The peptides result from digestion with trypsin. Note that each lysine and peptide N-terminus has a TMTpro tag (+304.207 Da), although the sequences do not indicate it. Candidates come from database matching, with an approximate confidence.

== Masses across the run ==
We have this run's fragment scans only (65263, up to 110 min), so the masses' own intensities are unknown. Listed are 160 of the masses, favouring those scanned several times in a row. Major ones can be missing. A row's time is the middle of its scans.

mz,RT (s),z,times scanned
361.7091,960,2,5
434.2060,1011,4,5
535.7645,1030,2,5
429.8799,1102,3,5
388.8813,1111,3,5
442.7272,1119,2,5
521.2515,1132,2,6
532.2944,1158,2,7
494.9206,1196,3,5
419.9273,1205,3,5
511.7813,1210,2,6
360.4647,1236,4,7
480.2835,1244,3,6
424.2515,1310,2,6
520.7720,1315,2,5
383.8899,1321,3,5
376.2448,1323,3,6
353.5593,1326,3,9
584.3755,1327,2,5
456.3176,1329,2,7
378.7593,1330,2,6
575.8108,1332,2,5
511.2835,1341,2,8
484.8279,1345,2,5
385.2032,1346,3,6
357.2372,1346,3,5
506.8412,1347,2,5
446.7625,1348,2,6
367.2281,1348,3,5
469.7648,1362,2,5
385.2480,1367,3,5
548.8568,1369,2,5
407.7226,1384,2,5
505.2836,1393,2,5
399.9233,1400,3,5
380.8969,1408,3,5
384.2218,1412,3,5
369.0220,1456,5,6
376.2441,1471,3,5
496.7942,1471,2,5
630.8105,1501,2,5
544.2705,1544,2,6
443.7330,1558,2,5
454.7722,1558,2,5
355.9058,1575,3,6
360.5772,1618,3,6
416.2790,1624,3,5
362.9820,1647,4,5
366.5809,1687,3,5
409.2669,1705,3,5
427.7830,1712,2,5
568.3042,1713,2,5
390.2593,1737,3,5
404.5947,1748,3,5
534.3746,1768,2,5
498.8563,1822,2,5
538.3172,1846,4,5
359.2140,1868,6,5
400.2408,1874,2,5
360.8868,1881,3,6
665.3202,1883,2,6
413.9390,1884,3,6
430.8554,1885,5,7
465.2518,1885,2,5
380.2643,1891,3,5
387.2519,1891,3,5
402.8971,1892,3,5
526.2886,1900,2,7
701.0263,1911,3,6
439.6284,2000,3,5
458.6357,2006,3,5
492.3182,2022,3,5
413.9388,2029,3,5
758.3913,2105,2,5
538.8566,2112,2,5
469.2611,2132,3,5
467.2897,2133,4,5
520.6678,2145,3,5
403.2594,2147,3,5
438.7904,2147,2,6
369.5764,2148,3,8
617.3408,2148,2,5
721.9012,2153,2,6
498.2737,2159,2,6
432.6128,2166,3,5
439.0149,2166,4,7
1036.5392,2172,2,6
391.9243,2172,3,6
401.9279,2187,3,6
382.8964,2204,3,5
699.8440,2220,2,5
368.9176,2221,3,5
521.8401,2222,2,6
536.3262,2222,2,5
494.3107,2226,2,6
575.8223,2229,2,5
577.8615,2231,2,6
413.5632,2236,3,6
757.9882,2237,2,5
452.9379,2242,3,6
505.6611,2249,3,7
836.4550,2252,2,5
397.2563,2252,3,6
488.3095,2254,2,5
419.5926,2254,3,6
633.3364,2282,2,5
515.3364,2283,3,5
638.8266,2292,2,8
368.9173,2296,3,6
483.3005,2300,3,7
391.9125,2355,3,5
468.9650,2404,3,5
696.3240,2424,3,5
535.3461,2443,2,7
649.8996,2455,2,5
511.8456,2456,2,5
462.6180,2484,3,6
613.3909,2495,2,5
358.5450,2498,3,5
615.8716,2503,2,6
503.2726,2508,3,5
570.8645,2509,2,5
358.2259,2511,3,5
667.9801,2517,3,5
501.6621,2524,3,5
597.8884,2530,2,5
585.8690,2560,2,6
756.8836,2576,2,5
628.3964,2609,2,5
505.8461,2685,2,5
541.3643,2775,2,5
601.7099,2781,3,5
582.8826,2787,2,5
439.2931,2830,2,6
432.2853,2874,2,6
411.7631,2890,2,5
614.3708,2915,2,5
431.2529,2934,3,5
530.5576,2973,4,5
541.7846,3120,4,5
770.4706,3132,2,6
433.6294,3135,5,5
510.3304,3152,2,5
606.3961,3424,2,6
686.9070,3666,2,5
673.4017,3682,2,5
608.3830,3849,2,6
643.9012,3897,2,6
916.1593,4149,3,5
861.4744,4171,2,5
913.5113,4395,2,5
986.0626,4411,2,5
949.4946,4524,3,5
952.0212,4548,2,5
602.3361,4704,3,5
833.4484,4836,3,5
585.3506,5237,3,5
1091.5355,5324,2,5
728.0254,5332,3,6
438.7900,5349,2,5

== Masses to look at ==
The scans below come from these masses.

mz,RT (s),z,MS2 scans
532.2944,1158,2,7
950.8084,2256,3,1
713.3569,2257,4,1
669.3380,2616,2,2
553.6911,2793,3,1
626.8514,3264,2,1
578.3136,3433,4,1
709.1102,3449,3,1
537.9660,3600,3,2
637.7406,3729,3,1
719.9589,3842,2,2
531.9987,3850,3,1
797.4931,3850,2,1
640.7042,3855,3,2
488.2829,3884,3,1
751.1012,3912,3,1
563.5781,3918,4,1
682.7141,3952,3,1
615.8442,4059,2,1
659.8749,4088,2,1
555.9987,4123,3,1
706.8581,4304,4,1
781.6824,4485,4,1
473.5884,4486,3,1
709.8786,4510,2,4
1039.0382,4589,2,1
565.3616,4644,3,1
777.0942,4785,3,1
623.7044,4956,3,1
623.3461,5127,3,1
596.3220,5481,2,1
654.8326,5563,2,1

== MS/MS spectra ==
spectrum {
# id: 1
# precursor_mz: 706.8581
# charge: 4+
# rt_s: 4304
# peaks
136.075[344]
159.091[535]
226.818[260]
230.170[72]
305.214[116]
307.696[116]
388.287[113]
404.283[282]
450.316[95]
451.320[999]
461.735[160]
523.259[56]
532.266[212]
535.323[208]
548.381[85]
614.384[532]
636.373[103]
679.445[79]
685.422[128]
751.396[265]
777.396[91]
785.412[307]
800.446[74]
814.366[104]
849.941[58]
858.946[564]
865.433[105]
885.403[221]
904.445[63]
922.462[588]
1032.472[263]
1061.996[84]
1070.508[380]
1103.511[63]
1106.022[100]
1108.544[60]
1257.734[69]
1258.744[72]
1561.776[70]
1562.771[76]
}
ID: VMTDNGWFAARPSGTEDAYK [confident]
Peak labels: imm Y at 136.075, imm W at 159.091, tag ion at 305.214, y2++ at 307.696, b1 at 404.283, y1 at 451.320, b2 at 535.323, y2 at 614.384, b3 at 636.373, y3 at 685.422, b4 at 751.396, b11++ at 777.396, y12++ at 785.412, y4 at 800.446, y13-H2O++ at 849.941, y13++ at 858.946, b5 at 865.433, b6-H2O at 904.445, b6 at 922.462, b17-NH3++ at 1061.996, b17++ at 1070.508, b18++ at 1106.022, b7 at 1108.544

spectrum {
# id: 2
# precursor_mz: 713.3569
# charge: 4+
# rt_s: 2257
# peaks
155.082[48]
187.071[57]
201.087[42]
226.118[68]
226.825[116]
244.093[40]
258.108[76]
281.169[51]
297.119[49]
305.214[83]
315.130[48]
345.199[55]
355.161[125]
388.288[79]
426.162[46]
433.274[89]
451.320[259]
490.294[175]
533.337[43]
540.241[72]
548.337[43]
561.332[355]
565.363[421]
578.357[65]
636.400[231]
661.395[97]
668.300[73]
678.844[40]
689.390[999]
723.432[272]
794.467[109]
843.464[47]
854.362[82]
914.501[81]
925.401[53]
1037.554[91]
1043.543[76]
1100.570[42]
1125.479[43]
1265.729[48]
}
ID: QGAQPGAEGQQADAAEGGEASANK [confident]
Peak labels: int(PG) at 155.082, int(EG) at 187.071, int(AE) at 201.087, int(QP) at 226.118, int(EGG) at 244.093, int(GAE) at 258.108, int(EGQ-H2O) at 297.119, tag ion at 305.214, int(EGQ) at 315.130, int(PGAE) at 355.161, b1 at 433.274, y1 at 451.320, b2 at 490.294, a3 at 533.337, int(PGAEGQ) at 540.241, y2-NH3 at 548.337, b3 at 561.332, y2 at 565.363, y3 at 636.400, a4 at 661.395, b4 at 689.390, y4 at 723.432, y5 at 794.467, b6 at 843.464, b7 at 914.501, y8 at 1037.554, b8 at 1043.543, b9 at 1100.570

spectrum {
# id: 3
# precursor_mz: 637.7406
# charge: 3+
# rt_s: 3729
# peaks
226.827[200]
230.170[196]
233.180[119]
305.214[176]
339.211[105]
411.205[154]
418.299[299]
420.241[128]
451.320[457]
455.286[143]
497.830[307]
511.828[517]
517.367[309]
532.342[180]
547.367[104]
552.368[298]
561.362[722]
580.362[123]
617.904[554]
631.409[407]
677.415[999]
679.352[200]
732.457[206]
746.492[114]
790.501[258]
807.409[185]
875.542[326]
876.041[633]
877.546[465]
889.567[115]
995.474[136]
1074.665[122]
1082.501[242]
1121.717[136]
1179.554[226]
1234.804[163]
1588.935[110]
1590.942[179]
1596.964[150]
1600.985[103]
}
ID: DKGIVLPEK [confident]
Peak labels: tag ion at 305.214, y3++ at 339.211, b1 at 420.241, y1 at 451.320, b3++ at 455.286, b4++ at 511.828, b5++ at 561.362, y2 at 580.362, b6++ at 617.904, y3 at 677.415, y8++ at 746.492, y4 at 790.501, y5 at 889.567, b5 at 1121.717, b6 at 1234.804

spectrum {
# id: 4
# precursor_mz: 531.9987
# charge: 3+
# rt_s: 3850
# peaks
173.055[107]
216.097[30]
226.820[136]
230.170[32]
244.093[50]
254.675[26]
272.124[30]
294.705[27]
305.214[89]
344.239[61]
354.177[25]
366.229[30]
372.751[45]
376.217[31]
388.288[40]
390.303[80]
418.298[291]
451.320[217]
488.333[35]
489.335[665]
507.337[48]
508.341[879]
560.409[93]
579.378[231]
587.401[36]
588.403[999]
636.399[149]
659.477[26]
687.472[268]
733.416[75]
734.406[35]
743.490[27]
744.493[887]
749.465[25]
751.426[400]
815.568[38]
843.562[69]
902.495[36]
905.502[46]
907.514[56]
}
ID: IAVVGVN[+0.9840]GAGK [confident]
Peak labels: int(N[+0.9840]G) at 173.055, int(N[+0.9840]GA) at 244.093, y2++ at 254.675, int(GVN[+0.9840]) at 272.124, tag ion at 305.214, y5++ at 376.217, a1 at 390.303, b1 at 418.298, y1 at 451.320, b2 at 489.335, y2 at 508.341, a3 at 560.409, y3 at 579.378, b3 at 588.403, y4 at 636.399, a4 at 659.477, b4 at 687.472, y5-NH3 at 734.406, b5 at 744.493, y5 at 751.426, a6 at 815.568, b6 at 843.562, y7 at 907.514

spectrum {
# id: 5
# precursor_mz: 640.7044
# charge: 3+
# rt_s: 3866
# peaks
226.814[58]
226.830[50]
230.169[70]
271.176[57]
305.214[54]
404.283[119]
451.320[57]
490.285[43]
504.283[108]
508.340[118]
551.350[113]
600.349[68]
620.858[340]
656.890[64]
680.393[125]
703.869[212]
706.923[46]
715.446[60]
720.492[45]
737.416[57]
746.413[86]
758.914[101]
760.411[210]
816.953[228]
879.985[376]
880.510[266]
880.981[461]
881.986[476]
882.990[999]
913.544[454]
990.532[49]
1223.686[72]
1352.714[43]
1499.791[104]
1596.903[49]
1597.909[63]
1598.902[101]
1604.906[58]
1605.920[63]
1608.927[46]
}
ID: VFEGNRPTNSILLR [confident]
Peak labels: y2-NH3 at 271.176, tag ion at 305.214, b1 at 404.283, b6++ at 504.283, b2 at 551.350, y11++ at 620.858, b3 at 680.393, b10++ at 703.869, y6 at 715.446, b4 at 737.416, y13++ at 758.914, b11++ at 760.411, b12++ at 816.953, y8 at 913.544, b6-NH3 at 990.532, y11-NH3 at 1223.686, y12-NH3 at 1352.714, y13-NH3 at 1499.791

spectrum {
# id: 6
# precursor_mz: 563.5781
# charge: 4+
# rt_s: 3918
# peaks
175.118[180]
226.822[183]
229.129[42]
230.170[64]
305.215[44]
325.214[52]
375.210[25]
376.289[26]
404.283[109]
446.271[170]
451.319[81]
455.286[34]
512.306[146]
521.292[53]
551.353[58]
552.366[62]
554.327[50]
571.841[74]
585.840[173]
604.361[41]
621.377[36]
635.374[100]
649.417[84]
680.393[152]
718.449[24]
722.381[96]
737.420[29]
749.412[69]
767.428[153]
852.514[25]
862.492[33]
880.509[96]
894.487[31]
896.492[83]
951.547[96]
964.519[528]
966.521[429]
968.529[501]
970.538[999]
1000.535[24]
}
ID: GKDNFVFGEPTK [fairly confident]
Peak labels: tag ion at 305.215, y3++ at 325.214, y1 at 451.319, b3++ at 455.286, b4++ at 512.306, y2 at 552.366, b5++ at 585.840, b6++ at 635.374, y3 at 649.417, b8++ at 737.420
Probable co-eluting peptide: VFESLAR, charge 2, m/z 563.33; its peaks: y1 at 175.118, y4 at 446.271, b2 at 551.353, b3 at 680.393, y6 at 722.381, b4 at 767.428, b5 at 880.509, b6 at 951.547

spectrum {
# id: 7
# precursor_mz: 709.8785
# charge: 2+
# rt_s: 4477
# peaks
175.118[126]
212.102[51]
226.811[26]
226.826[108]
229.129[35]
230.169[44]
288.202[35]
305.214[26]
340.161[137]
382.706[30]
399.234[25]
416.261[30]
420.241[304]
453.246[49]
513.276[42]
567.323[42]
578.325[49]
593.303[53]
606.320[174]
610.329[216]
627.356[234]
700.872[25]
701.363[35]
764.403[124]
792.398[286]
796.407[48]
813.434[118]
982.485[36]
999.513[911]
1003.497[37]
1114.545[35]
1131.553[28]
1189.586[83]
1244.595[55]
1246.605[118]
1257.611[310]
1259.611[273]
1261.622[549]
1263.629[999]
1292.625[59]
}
ID: DWWPNQLR [confident]
Peak labels: y1 at 175.118, int(PN) at 212.102, y2 at 288.202, tag ion at 305.214, int(PNQ) at 340.161, y3-NH3 at 399.234, y3 at 416.261, b1 at 420.241, int(PNQL) at 453.246, y4-NH3 at 513.276, a2 at 578.325, b2 at 606.320, y5-NH3 at 610.329, y5 at 627.356, p-H2O++ at 700.872, p-NH3++ at 701.363, a3 at 764.403, b3 at 792.398, y6-NH3 at 796.407, y6 at 813.434, y7-NH3 at 982.485, y7 at 999.513, b5 at 1003.497, b6 at 1131.553

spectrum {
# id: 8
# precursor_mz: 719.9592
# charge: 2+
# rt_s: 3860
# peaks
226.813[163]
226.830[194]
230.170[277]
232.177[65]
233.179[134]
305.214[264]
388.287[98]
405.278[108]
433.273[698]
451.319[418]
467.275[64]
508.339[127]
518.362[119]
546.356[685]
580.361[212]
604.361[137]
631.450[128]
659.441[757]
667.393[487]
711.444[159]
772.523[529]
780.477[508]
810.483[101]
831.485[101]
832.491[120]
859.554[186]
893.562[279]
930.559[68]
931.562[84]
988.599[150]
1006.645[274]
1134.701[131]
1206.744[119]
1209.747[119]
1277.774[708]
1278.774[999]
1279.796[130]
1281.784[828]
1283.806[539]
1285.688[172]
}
ID: QLILSEK [confident]
Peak labels: tag ion at 305.214, a1 at 405.278, b1 at 433.273, y1 at 451.319, a2 at 518.362, b2 at 546.356, y2 at 580.361, a3 at 631.450, b3 at 659.441, y3 at 667.393, p-NH3++ at 711.444, b4 at 772.523, y4 at 780.477, b5 at 859.554, y5 at 893.562, b6 at 988.599, y6 at 1006.645

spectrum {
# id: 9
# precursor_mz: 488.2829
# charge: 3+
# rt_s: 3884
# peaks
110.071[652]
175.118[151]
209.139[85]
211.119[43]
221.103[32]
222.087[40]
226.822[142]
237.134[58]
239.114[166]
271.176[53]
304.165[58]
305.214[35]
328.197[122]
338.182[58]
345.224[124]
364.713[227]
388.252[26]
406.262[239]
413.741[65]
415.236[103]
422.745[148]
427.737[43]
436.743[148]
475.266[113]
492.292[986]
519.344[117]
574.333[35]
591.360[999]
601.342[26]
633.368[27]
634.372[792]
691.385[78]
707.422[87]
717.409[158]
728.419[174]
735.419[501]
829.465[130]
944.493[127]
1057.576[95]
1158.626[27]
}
ID: TIDTHVFGLR [confident]
Peak labels: imm H at 110.071, y1 at 175.118, int(HV-CO) at 209.139, int(TH-CO) at 211.119, int(TH-H2O) at 221.103, int(HV) at 237.134, int(TH) at 239.114, y2-NH3 at 271.176, int(VFG) at 304.165, tag ion at 305.214, y3-NH3 at 328.197, int(THV) at 338.182, y3 at 345.224, y6++ at 364.713, b1 at 406.262, y7++ at 415.236, b5-H2O++ at 427.737, b5++ at 436.743, y4-NH3 at 475.266, y4 at 492.292, b2 at 519.344, y5-NH3 at 574.333, y5 at 591.360, b3 at 634.372, a4 at 707.422, b4-H2O at 717.409, y6 at 728.419, b4 at 735.419, y7 at 829.465, y8 at 944.493, y9 at 1057.576

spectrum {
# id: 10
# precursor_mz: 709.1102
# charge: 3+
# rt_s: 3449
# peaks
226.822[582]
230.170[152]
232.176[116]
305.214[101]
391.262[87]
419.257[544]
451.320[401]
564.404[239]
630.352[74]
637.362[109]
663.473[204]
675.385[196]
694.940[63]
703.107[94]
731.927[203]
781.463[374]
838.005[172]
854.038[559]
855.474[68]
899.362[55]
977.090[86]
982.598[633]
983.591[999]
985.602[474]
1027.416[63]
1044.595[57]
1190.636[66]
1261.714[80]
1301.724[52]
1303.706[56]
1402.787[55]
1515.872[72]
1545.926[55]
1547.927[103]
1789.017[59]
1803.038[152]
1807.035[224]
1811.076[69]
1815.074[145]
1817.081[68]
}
ID: NPNTGKEIVIK [confident]
Peak labels: tag ion at 305.214, a1 at 391.262, b1 at 419.257, y1 at 451.320, y2 at 564.404, b3 at 630.352, y3 at 663.473, b7++ at 675.385, p-H2O+++ at 703.107, b8++ at 731.927, b9++ at 781.463, b10++ at 838.005, y10++ at 854.038

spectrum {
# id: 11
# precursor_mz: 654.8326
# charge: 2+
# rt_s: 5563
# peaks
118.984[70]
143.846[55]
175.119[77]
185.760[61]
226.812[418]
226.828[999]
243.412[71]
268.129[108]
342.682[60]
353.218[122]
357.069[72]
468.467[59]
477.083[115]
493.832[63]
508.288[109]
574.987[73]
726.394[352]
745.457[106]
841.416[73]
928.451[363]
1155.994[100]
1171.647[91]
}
ID: no reliable match

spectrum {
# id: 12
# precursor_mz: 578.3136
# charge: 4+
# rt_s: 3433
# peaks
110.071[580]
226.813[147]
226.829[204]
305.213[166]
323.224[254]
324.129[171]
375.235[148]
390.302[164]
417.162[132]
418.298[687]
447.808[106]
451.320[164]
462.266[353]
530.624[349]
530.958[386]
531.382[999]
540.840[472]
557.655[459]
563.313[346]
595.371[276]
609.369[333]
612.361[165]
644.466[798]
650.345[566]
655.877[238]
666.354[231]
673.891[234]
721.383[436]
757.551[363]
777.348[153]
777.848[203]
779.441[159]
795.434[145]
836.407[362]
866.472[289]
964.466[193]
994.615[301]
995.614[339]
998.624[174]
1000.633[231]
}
ID: ILILHADHEQN[+0.9840]ASTSTVR [confident]
Peak labels: imm H at 110.071, tag ion at 305.213, int(HAD) at 324.129, y3 at 375.235, a1 at 390.302, b1 at 418.298, b5++ at 447.808, y4 at 462.266, b11+++ at 530.624, b11+++ M+1 at 530.958, b2 at 531.382, b7++ at 540.840, y5 at 563.313, b8++ at 609.369, b3 at 644.466, y6 at 650.345, b9++ at 673.891, y7 at 721.383, b4 at 757.551, y14++ at 777.348, y14++ M+1 at 777.848, b11++ at 795.434, y8 at 836.407, y9 at 964.466

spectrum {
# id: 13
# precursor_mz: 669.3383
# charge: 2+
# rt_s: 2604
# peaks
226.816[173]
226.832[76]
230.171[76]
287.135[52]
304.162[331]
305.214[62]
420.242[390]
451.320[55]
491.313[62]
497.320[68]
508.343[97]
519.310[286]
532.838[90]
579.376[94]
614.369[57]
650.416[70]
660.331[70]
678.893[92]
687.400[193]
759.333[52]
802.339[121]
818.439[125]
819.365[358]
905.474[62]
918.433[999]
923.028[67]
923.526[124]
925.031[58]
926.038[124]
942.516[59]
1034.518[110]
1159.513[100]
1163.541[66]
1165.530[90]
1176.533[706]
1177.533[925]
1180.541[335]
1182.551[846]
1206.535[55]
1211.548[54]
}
ID: DVPAMSEER [confident]
Peak labels: y2-NH3 at 287.135, y2 at 304.162, tag ion at 305.214, b1 at 420.242, a2 at 491.313, b2 at 519.310, p-H2O++ at 660.331, b4 at 687.400, y7-NH3 at 802.339, b5 at 818.439, y7 at 819.365, b6 at 905.474, y8 at 918.433, b7 at 1034.518

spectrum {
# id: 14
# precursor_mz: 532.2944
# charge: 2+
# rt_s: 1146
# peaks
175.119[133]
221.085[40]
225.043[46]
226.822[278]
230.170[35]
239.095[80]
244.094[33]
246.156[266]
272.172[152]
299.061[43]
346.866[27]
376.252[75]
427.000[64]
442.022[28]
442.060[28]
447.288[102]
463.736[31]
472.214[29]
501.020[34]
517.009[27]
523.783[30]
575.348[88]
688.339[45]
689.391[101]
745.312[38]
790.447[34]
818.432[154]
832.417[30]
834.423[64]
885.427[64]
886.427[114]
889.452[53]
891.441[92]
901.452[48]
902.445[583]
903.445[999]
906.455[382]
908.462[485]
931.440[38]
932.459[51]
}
ID: AAQNEAR [confident]
Peak labels: y1 at 175.119, y2 at 246.156, b1 at 376.252, b2 at 447.288, y4-NH3 at 472.214, p-NH3++ at 523.783, b3 at 575.348, y6 at 688.339, b4 at 689.391, b5 at 818.432

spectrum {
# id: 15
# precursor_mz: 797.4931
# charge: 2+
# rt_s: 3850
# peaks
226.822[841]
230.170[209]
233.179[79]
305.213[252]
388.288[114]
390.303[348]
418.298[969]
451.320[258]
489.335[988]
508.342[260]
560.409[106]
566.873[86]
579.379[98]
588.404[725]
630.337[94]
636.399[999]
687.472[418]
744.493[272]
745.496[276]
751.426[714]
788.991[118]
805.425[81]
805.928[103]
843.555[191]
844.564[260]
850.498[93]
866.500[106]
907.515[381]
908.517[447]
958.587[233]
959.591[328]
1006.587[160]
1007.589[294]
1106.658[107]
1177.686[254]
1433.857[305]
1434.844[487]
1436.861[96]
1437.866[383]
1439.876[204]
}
Same neutral mass as scan 4, at another charge and at about the same time. Shared peaks include scan 4's b5, b6, y1, y2, y3, y4, y5 and y7.
ID: IAVVGVN[+0.9840]GAGK [confident]
Peak labels: tag ion at 305.213, a1 at 390.303, b1 at 418.298, y1 at 451.320, b2 at 489.335, y2 at 508.342, a3 at 560.409, y3 at 579.379, b3 at 588.404, y4 at 636.399, b4 at 687.472, b5 at 744.493, y5 at 751.426, b6 at 843.555, y6 at 850.498, y7 at 907.515, b7 at 958.587, y8 at 1006.587

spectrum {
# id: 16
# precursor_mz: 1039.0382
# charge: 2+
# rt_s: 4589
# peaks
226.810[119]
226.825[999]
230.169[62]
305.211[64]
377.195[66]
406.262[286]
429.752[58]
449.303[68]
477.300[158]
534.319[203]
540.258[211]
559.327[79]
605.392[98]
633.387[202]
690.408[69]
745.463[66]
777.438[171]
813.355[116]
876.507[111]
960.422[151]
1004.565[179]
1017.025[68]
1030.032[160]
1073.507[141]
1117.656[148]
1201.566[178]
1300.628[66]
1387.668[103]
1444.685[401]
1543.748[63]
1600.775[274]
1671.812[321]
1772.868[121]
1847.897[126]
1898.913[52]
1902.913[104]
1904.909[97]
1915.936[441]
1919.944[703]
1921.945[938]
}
ID: TAGVGSVQLFGSEYAMR [confident]
Peak labels: tag ion at 305.211, y3 at 377.195, b1 at 406.262, a2 at 449.303, b2 at 477.300, b3 at 534.319, y4 at 540.258, a4 at 605.392, b4 at 633.387, b5 at 690.408, b6 at 777.438, y7 at 813.355, b7 at 876.507, y8 at 960.422, b8 at 1004.565, p-H2O++ at 1030.032, y9 at 1073.507, b9 at 1117.656, y10 at 1201.566, y11 at 1300.628, y12 at 1387.668, y13 at 1444.685, y14 at 1543.748, y15 at 1600.775, y16 at 1671.812

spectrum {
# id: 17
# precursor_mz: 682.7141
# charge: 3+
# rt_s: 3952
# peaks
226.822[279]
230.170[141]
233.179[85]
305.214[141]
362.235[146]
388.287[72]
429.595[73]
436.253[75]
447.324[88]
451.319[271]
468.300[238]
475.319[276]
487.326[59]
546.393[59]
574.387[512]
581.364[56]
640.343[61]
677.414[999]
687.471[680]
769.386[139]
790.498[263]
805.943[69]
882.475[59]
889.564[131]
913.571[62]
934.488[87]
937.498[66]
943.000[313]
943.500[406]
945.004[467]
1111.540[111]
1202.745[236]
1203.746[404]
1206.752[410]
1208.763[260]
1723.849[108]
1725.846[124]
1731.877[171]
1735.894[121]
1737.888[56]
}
ID: MGFEINDTNLKR [fairly confident]
Peak labels: tag ion at 305.214, b1 at 436.253, y5++ at 468.300, b3 at 640.343, b4 at 769.386, y11++ at 805.943, b5 at 882.475, b7 at 1111.540

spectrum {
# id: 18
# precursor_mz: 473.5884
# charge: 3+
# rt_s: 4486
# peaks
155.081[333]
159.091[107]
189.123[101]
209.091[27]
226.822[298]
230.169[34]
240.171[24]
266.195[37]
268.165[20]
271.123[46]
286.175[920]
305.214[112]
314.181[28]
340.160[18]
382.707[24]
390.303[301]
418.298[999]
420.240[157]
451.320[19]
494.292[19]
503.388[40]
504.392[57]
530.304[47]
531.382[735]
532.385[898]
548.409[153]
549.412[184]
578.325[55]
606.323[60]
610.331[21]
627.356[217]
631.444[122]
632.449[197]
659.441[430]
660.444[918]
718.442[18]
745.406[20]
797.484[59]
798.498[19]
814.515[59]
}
The same neutral mass as scan 7, in a different charge state and at about the same time. The peaks in common include that scan's b1, b2 and y5.
ID: DWWPNQLR [fairly confident]
Peak labels: imm W at 159.091, tag ion at 305.214, y5++ at 314.181, b1 at 420.240, y4 at 530.304, a2 at 578.325, b2 at 606.323, y5-NH3 at 610.331, y5 at 627.356

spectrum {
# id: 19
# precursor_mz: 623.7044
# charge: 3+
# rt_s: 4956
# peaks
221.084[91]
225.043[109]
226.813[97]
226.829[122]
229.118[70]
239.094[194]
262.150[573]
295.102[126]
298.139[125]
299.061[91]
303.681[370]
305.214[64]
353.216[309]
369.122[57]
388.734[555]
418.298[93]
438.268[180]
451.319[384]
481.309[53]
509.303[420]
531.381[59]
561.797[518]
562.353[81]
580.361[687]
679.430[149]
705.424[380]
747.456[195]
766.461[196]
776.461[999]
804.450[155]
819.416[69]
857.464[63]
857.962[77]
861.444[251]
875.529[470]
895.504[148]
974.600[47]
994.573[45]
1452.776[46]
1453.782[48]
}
ID: GFPVAVVESVEK [confident]
Peak labels: int(VE) at 229.118, tag ion at 305.214, y1 at 451.319, a2 at 481.309, b2 at 509.303, y2-H2O at 562.353, y2 at 580.361, y3 at 679.430, b4 at 705.424, y4 at 766.461, b5 at 776.461, b6 at 875.529, y5 at 895.504, b7 at 974.600, y6 at 994.573

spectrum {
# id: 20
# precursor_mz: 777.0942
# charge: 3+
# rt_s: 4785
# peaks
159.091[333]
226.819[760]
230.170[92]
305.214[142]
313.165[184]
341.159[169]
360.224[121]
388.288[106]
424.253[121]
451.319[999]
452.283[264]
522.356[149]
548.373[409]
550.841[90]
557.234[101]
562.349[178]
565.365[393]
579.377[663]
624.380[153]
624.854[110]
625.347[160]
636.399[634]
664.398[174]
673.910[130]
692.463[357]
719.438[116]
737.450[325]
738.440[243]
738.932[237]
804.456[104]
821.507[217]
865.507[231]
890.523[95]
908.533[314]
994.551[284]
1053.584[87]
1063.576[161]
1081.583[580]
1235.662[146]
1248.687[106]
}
ID: FLATQESPGWSELQK [confident]
Peak labels: imm W at 159.091, tag ion at 305.214, int(PGW) at 341.159, y1 at 451.319, b1 at 452.283, int(PGWSE) at 557.234, y2-NH3 at 562.349, b2 at 565.365, y2 at 579.377, y8++ at 624.854, b3 at 636.399, y3 at 692.463, b4-H2O at 719.438, b4 at 737.450, y4 at 821.507, b5 at 865.507, y5-H2O at 890.523, y5 at 908.533, b6 at 994.551, a7 at 1053.584, b7-H2O at 1063.576, b7 at 1081.583, b9 at 1235.662, y8 at 1248.687

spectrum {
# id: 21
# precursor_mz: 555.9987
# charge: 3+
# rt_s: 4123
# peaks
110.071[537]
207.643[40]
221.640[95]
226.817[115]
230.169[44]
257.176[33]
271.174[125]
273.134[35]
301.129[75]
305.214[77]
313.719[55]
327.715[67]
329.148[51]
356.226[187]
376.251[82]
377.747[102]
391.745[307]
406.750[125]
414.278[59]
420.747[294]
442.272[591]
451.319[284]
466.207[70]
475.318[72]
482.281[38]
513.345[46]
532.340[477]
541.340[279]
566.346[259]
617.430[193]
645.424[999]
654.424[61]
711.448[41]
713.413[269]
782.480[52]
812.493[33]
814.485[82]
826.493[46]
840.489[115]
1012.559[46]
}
ID: HLVGEFDLK [leaning]; or HVLGEFDLK [doubtful]
Peak labels (top candidate): imm H at 110.071, b1++ at 221.640, tag ion at 305.214, b3++ at 327.715, b4++ at 356.226, a1 at 414.278, b5++ at 420.747, b1 at 442.272, y1 at 451.319, b3 at 654.424, b4 at 711.448, a5 at 812.493, y4 at 826.493, b5 at 840.489, y6 at 1012.559

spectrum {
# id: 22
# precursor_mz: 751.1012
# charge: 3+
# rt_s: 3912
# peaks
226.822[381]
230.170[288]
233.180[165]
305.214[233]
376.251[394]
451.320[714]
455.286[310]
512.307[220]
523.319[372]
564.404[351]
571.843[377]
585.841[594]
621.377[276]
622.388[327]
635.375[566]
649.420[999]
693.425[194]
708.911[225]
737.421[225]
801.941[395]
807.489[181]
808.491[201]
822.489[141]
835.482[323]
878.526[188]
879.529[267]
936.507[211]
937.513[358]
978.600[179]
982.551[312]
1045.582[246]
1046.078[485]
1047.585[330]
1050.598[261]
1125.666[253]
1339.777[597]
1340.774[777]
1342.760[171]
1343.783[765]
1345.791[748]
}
Same neutral mass as scan 6, in a different charge state and at about the same time. The peaks in common include scan 6's b3++, b4++, b5++, b6++, b8++, y1 and y3.
ID: GKDNFVFGEPTK [confident]
Peak labels: tag ion at 305.214, y1 at 451.320, b3++ at 455.286, b4++ at 512.307, b5++ at 585.841, b6++ at 635.375, y3 at 649.420, b7++ at 708.911, b8++ at 737.421, b9++ at 801.941, y5 at 835.482, y6 at 982.551
Probable co-eluting peptide: AFVAGADIK, charge 2, m/z 750.46; its peaks: b2 at 523.319, y2 at 564.404, b3 at 622.388, b4 at 693.425, y5 at 807.489, y6 at 878.526, b7 at 936.507

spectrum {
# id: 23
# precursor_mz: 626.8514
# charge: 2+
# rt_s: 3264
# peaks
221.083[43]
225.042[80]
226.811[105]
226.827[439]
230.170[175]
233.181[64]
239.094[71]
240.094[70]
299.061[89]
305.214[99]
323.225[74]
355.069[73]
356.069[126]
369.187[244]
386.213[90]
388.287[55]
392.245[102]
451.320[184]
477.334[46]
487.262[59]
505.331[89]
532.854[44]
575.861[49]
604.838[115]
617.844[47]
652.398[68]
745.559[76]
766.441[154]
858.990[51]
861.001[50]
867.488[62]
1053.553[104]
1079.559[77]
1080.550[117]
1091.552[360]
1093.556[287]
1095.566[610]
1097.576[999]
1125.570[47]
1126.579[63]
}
ID: SLFNTPNR [confident]
Peak labels: tag ion at 305.214, y3-NH3 at 369.187, y3 at 386.213, b1 at 392.245, a2 at 477.334, y4 at 487.262, b2 at 505.331, p-H2O++ at 617.844, b3 at 652.398, b4 at 766.441, b5 at 867.488

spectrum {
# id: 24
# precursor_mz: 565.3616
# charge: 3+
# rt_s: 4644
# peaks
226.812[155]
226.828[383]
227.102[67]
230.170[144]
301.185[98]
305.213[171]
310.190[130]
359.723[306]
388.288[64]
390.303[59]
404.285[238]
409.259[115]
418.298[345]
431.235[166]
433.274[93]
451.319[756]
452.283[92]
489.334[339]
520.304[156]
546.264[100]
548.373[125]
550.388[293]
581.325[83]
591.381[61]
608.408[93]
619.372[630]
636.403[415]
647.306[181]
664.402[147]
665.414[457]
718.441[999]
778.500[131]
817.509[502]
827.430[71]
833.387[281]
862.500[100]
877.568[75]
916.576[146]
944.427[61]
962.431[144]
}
ID: QSVVVVLDVK [confident]
Peak labels: tag ion at 305.213, b1 at 433.274, y1 at 451.319, b2 at 520.304, y2 at 550.388, a3 at 591.381, b3 at 619.372, y3 at 665.414, b4 at 718.441, y4 at 778.500, b5 at 817.509, y5 at 877.568, b6 at 916.576
Probable co-eluting peptide: LAFPEWTDQQR, charge 3, m/z 565.63; its peaks: y3 at 431.235, b2 at 489.334, y4 at 546.264, b3 at 636.403, y5 at 647.306, y6 at 833.387, b5 at 862.500, y7 at 962.431

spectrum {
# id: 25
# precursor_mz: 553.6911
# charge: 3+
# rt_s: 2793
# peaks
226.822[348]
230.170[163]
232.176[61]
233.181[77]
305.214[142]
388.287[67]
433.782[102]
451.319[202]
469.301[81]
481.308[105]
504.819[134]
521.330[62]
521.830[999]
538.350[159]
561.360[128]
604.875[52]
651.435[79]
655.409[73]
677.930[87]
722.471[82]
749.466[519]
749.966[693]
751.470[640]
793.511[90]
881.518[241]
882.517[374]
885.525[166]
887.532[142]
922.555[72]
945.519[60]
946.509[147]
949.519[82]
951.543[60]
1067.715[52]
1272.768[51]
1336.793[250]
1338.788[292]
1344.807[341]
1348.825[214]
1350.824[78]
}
ID: KEAALSK [confident]
Peak labels: tag ion at 305.214, b2++ at 433.782, y1 at 451.319, b3++ at 469.301, b4++ at 504.819, y2 at 538.350, b5++ at 561.360, b6++ at 604.875, y3 at 651.435, y4 at 722.471, y5 at 793.511, y6 at 922.555

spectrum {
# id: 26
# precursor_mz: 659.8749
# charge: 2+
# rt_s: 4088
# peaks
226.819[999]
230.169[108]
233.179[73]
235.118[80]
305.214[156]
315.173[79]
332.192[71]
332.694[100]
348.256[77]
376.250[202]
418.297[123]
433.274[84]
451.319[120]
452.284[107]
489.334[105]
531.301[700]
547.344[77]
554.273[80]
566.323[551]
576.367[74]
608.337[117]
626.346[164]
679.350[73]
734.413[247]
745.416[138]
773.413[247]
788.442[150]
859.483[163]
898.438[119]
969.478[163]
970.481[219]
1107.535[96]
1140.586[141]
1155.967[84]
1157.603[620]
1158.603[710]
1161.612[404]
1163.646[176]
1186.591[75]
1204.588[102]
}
ID: ALSPDAWVR [fairly confident]
Peak labels: tag ion at 305.214, a1 at 348.256, b1 at 376.250, b2 at 489.334, y4 at 531.301, b3 at 576.367, b5 at 788.442, b6 at 859.483
Probable co-eluting peptide: YGTFPHAGYGLGFER, charge 3, m/z 659.34; its peaks: b3 at 626.346, b4 at 773.413, y8 at 898.438, y9 at 969.478

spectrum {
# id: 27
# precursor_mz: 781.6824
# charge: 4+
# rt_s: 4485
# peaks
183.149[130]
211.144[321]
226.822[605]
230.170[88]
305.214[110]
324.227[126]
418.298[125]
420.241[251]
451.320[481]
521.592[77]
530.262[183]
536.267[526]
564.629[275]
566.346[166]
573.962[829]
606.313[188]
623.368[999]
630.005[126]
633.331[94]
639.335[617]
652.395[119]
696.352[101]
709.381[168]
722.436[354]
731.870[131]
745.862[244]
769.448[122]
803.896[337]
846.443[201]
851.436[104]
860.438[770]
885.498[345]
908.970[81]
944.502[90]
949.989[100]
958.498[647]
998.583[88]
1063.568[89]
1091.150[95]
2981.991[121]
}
ID: DPATGQAHTAHTNLPVPLIYVGDK [confident]
Peak labels: int(LP-CO) at 183.149, int(LP) at 211.144, tag ion at 305.214, int(PLI) at 324.227, b1 at 420.241, y1 at 451.320, b13+++ at 536.267, y2 at 566.346, b14+++ at 573.962, b15+++ at 606.313, y3 at 623.368, b16+++ at 639.335, b11++ at 696.352, b18+++ at 709.381, y4 at 722.436, b13++ at 803.896, b14-H2O++ at 851.436, b14++ at 860.438, y5 at 885.498, b15++ at 908.970, b16-NH3++ at 949.989, b16++ at 958.498, y6 at 998.583, b18++ at 1063.568

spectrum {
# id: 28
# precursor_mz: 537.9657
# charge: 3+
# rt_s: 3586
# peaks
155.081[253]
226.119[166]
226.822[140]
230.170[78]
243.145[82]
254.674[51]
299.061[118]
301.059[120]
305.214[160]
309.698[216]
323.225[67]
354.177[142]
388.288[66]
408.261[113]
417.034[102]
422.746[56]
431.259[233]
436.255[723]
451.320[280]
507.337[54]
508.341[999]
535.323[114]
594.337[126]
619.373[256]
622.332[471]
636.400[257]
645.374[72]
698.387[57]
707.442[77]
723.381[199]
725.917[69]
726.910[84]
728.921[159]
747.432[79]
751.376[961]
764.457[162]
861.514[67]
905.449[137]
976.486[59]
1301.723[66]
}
ID: MWEPGAQGK [confident]
Peak labels: int(PG) at 155.081, int(PGA) at 226.119, y2++ at 254.674, tag ion at 305.214, int(PGAQ) at 354.177, a1 at 408.261, y6-NH3++ at 422.746, y6++ at 431.259, b1 at 436.255, y1 at 451.320, y2 at 508.341, a2 at 594.337, y3-NH3 at 619.373, b2 at 622.332, y3 at 636.400, y4 at 707.442, a3 at 723.381, y5-NH3 at 747.432, b3 at 751.376, y5 at 764.457, y6 at 861.514, b5 at 905.449, b6 at 976.486

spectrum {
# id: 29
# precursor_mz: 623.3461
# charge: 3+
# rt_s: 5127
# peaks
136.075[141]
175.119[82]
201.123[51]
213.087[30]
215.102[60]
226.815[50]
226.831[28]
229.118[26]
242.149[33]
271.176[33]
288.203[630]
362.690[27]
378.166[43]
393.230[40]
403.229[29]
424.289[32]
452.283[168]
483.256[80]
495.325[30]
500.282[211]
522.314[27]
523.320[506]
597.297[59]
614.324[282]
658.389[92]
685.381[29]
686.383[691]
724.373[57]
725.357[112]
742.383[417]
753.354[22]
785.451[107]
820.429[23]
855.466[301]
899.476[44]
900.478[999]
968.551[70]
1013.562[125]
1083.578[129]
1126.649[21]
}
ID: FAYVDILQNPDIR [confident]
Peak labels: imm Y at 136.075, y1 at 175.119, int(DI-CO) at 201.123, int(PD) at 213.087, int(VD) at 215.102, int(DI) at 229.118, int(LQ) at 242.149, y2-NH3 at 271.176, y2 at 288.203, y6-H2O++ at 362.690, int(YVD) at 378.166, y3 at 403.229, a1 at 424.289, b1 at 452.283, y4-NH3 at 483.256, a2 at 495.325, y4 at 500.282, b2 at 523.320, y5-NH3 at 597.297, y5 at 614.324, a3 at 658.389, b3 at 686.383, y6-H2O at 724.373, y6-NH3 at 725.357, y6 at 742.383, b4 at 785.451, y7 at 855.466, b5 at 900.478, y8 at 968.551, b6 at 1013.562, y9 at 1083.578, b7 at 1126.649

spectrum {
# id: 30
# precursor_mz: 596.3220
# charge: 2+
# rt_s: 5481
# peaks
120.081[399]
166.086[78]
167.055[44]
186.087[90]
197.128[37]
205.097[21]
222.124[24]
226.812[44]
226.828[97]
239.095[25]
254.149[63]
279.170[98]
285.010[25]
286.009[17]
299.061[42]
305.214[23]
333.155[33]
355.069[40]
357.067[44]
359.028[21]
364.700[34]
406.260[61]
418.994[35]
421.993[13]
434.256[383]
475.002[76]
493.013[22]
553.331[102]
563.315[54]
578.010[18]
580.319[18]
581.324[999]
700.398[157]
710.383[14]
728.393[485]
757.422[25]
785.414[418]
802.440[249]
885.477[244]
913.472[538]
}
ID: EFFGQIF [confident]
Peak labels: imm F at 120.081, y1 at 166.086, int(GQ) at 186.087, int(FG) at 205.097, y2 at 279.170, tag ion at 305.214, int(FGQ) at 333.155, a1 at 406.260, b1 at 434.256, a2 at 553.331, b2-H2O at 563.315, b2 at 581.324, a3 at 700.398, b3-H2O at 710.383, b3 at 728.393, a4 at 757.422, b4 at 785.414, a5 at 885.477, b5 at 913.472

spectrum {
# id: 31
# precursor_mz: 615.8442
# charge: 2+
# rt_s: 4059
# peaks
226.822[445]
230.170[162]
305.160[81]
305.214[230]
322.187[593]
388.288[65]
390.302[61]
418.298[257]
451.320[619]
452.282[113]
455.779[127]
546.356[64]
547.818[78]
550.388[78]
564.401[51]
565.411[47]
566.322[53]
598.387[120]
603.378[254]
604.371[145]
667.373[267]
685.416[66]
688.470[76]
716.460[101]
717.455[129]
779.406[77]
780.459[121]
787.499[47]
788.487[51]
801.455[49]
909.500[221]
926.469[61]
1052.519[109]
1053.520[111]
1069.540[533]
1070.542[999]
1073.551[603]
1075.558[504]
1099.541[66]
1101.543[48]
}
ID: FGGTIEFR [confident]
Peak labels: y2-NH3 at 305.160, tag ion at 305.214, y2 at 322.187, b1 at 452.282, b3 at 566.322, b4 at 667.373, y7 at 779.406, b5 at 780.459, b6 at 909.500

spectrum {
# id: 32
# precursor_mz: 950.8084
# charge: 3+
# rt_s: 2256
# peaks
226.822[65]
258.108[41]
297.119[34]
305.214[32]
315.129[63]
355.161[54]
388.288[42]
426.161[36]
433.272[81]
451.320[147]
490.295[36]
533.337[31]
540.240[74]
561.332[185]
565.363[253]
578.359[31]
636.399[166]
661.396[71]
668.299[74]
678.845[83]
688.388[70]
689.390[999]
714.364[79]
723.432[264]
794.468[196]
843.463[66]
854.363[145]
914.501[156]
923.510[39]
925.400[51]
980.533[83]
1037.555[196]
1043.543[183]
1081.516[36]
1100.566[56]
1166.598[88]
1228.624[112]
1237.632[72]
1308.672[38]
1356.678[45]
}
The same neutral mass as scan 2, in a different charge state and at about the same time. Shared peaks include that scan's b8, b9, y1, y2, y3, y4, y5 and y8.
ID: QGAQPGAEGQQADAAEGGEASANK [confident]
Peak labels: int(GAE) at 258.108, int(EGQ-H2O) at 297.119, tag ion at 305.214, int(EGQ) at 315.129, int(PGAE) at 355.161, b1 at 433.272, y1 at 451.320, b2 at 490.295, a3 at 533.337, int(PGAEGQ) at 540.240, b3 at 561.332, y2 at 565.363, y3 at 636.399, a4 at 661.396, b4 at 689.390, y4 at 723.432, y5 at 794.468, b6 at 843.463, b7 at 914.501, y6 at 923.510, y7 at 980.533, y8 at 1037.555, b8 at 1043.543, y20++ at 1081.516, b9 at 1100.566, y9 at 1166.598, b10 at 1228.624, y10 at 1237.632, y11 at 1308.672, b11 at 1356.678

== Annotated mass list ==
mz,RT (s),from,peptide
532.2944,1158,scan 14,AAQNEAR
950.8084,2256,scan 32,QGAQPGAEGQQADAAEGGEASANK
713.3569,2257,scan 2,QGAQPGAEGQQADAAEGGEASANK
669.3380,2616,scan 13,DVPAMSEER
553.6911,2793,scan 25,KEAALSK
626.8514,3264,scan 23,SLFNTPNR
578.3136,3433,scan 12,ILILHADHEQN[+0.9840]ASTSTVR
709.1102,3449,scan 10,NPNTGKEIVIK
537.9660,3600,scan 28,MWEPGAQGK
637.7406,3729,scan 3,DKGIVLPEK
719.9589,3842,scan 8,QLILSEK
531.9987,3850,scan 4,IAVVGVN[+0.9840]GAGK
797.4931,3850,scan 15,IAVVGVN[+0.9840]GAGK
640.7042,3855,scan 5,VFEGNRPTNSILLR
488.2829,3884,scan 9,TIDTHVFGLR
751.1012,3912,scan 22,GKDNFVFGEPTK
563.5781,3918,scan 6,GKDNFVFGEPTK
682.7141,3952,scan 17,MGFEINDTNLKR
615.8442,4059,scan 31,FGGTIEFR
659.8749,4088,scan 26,ALSPDAWVR
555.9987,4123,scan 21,HLVGEFDLK (uncertain)
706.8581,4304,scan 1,VMTDNGWFAARPSGTEDAYK
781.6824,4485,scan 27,DPATGQAHTAHTNLPVPLIYVGDK
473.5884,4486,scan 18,DWWPNQLR
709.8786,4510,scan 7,DWWPNQLR
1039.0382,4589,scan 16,TAGVGSVQLFGSEYAMR
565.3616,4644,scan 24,QSVVVVLDVK
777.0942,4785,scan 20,FLATQESPGWSELQK
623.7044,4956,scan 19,GFPVAVVESVEK
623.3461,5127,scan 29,FAYVDILQNPDIR
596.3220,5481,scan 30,EFFGQIF
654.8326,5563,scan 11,unlabelled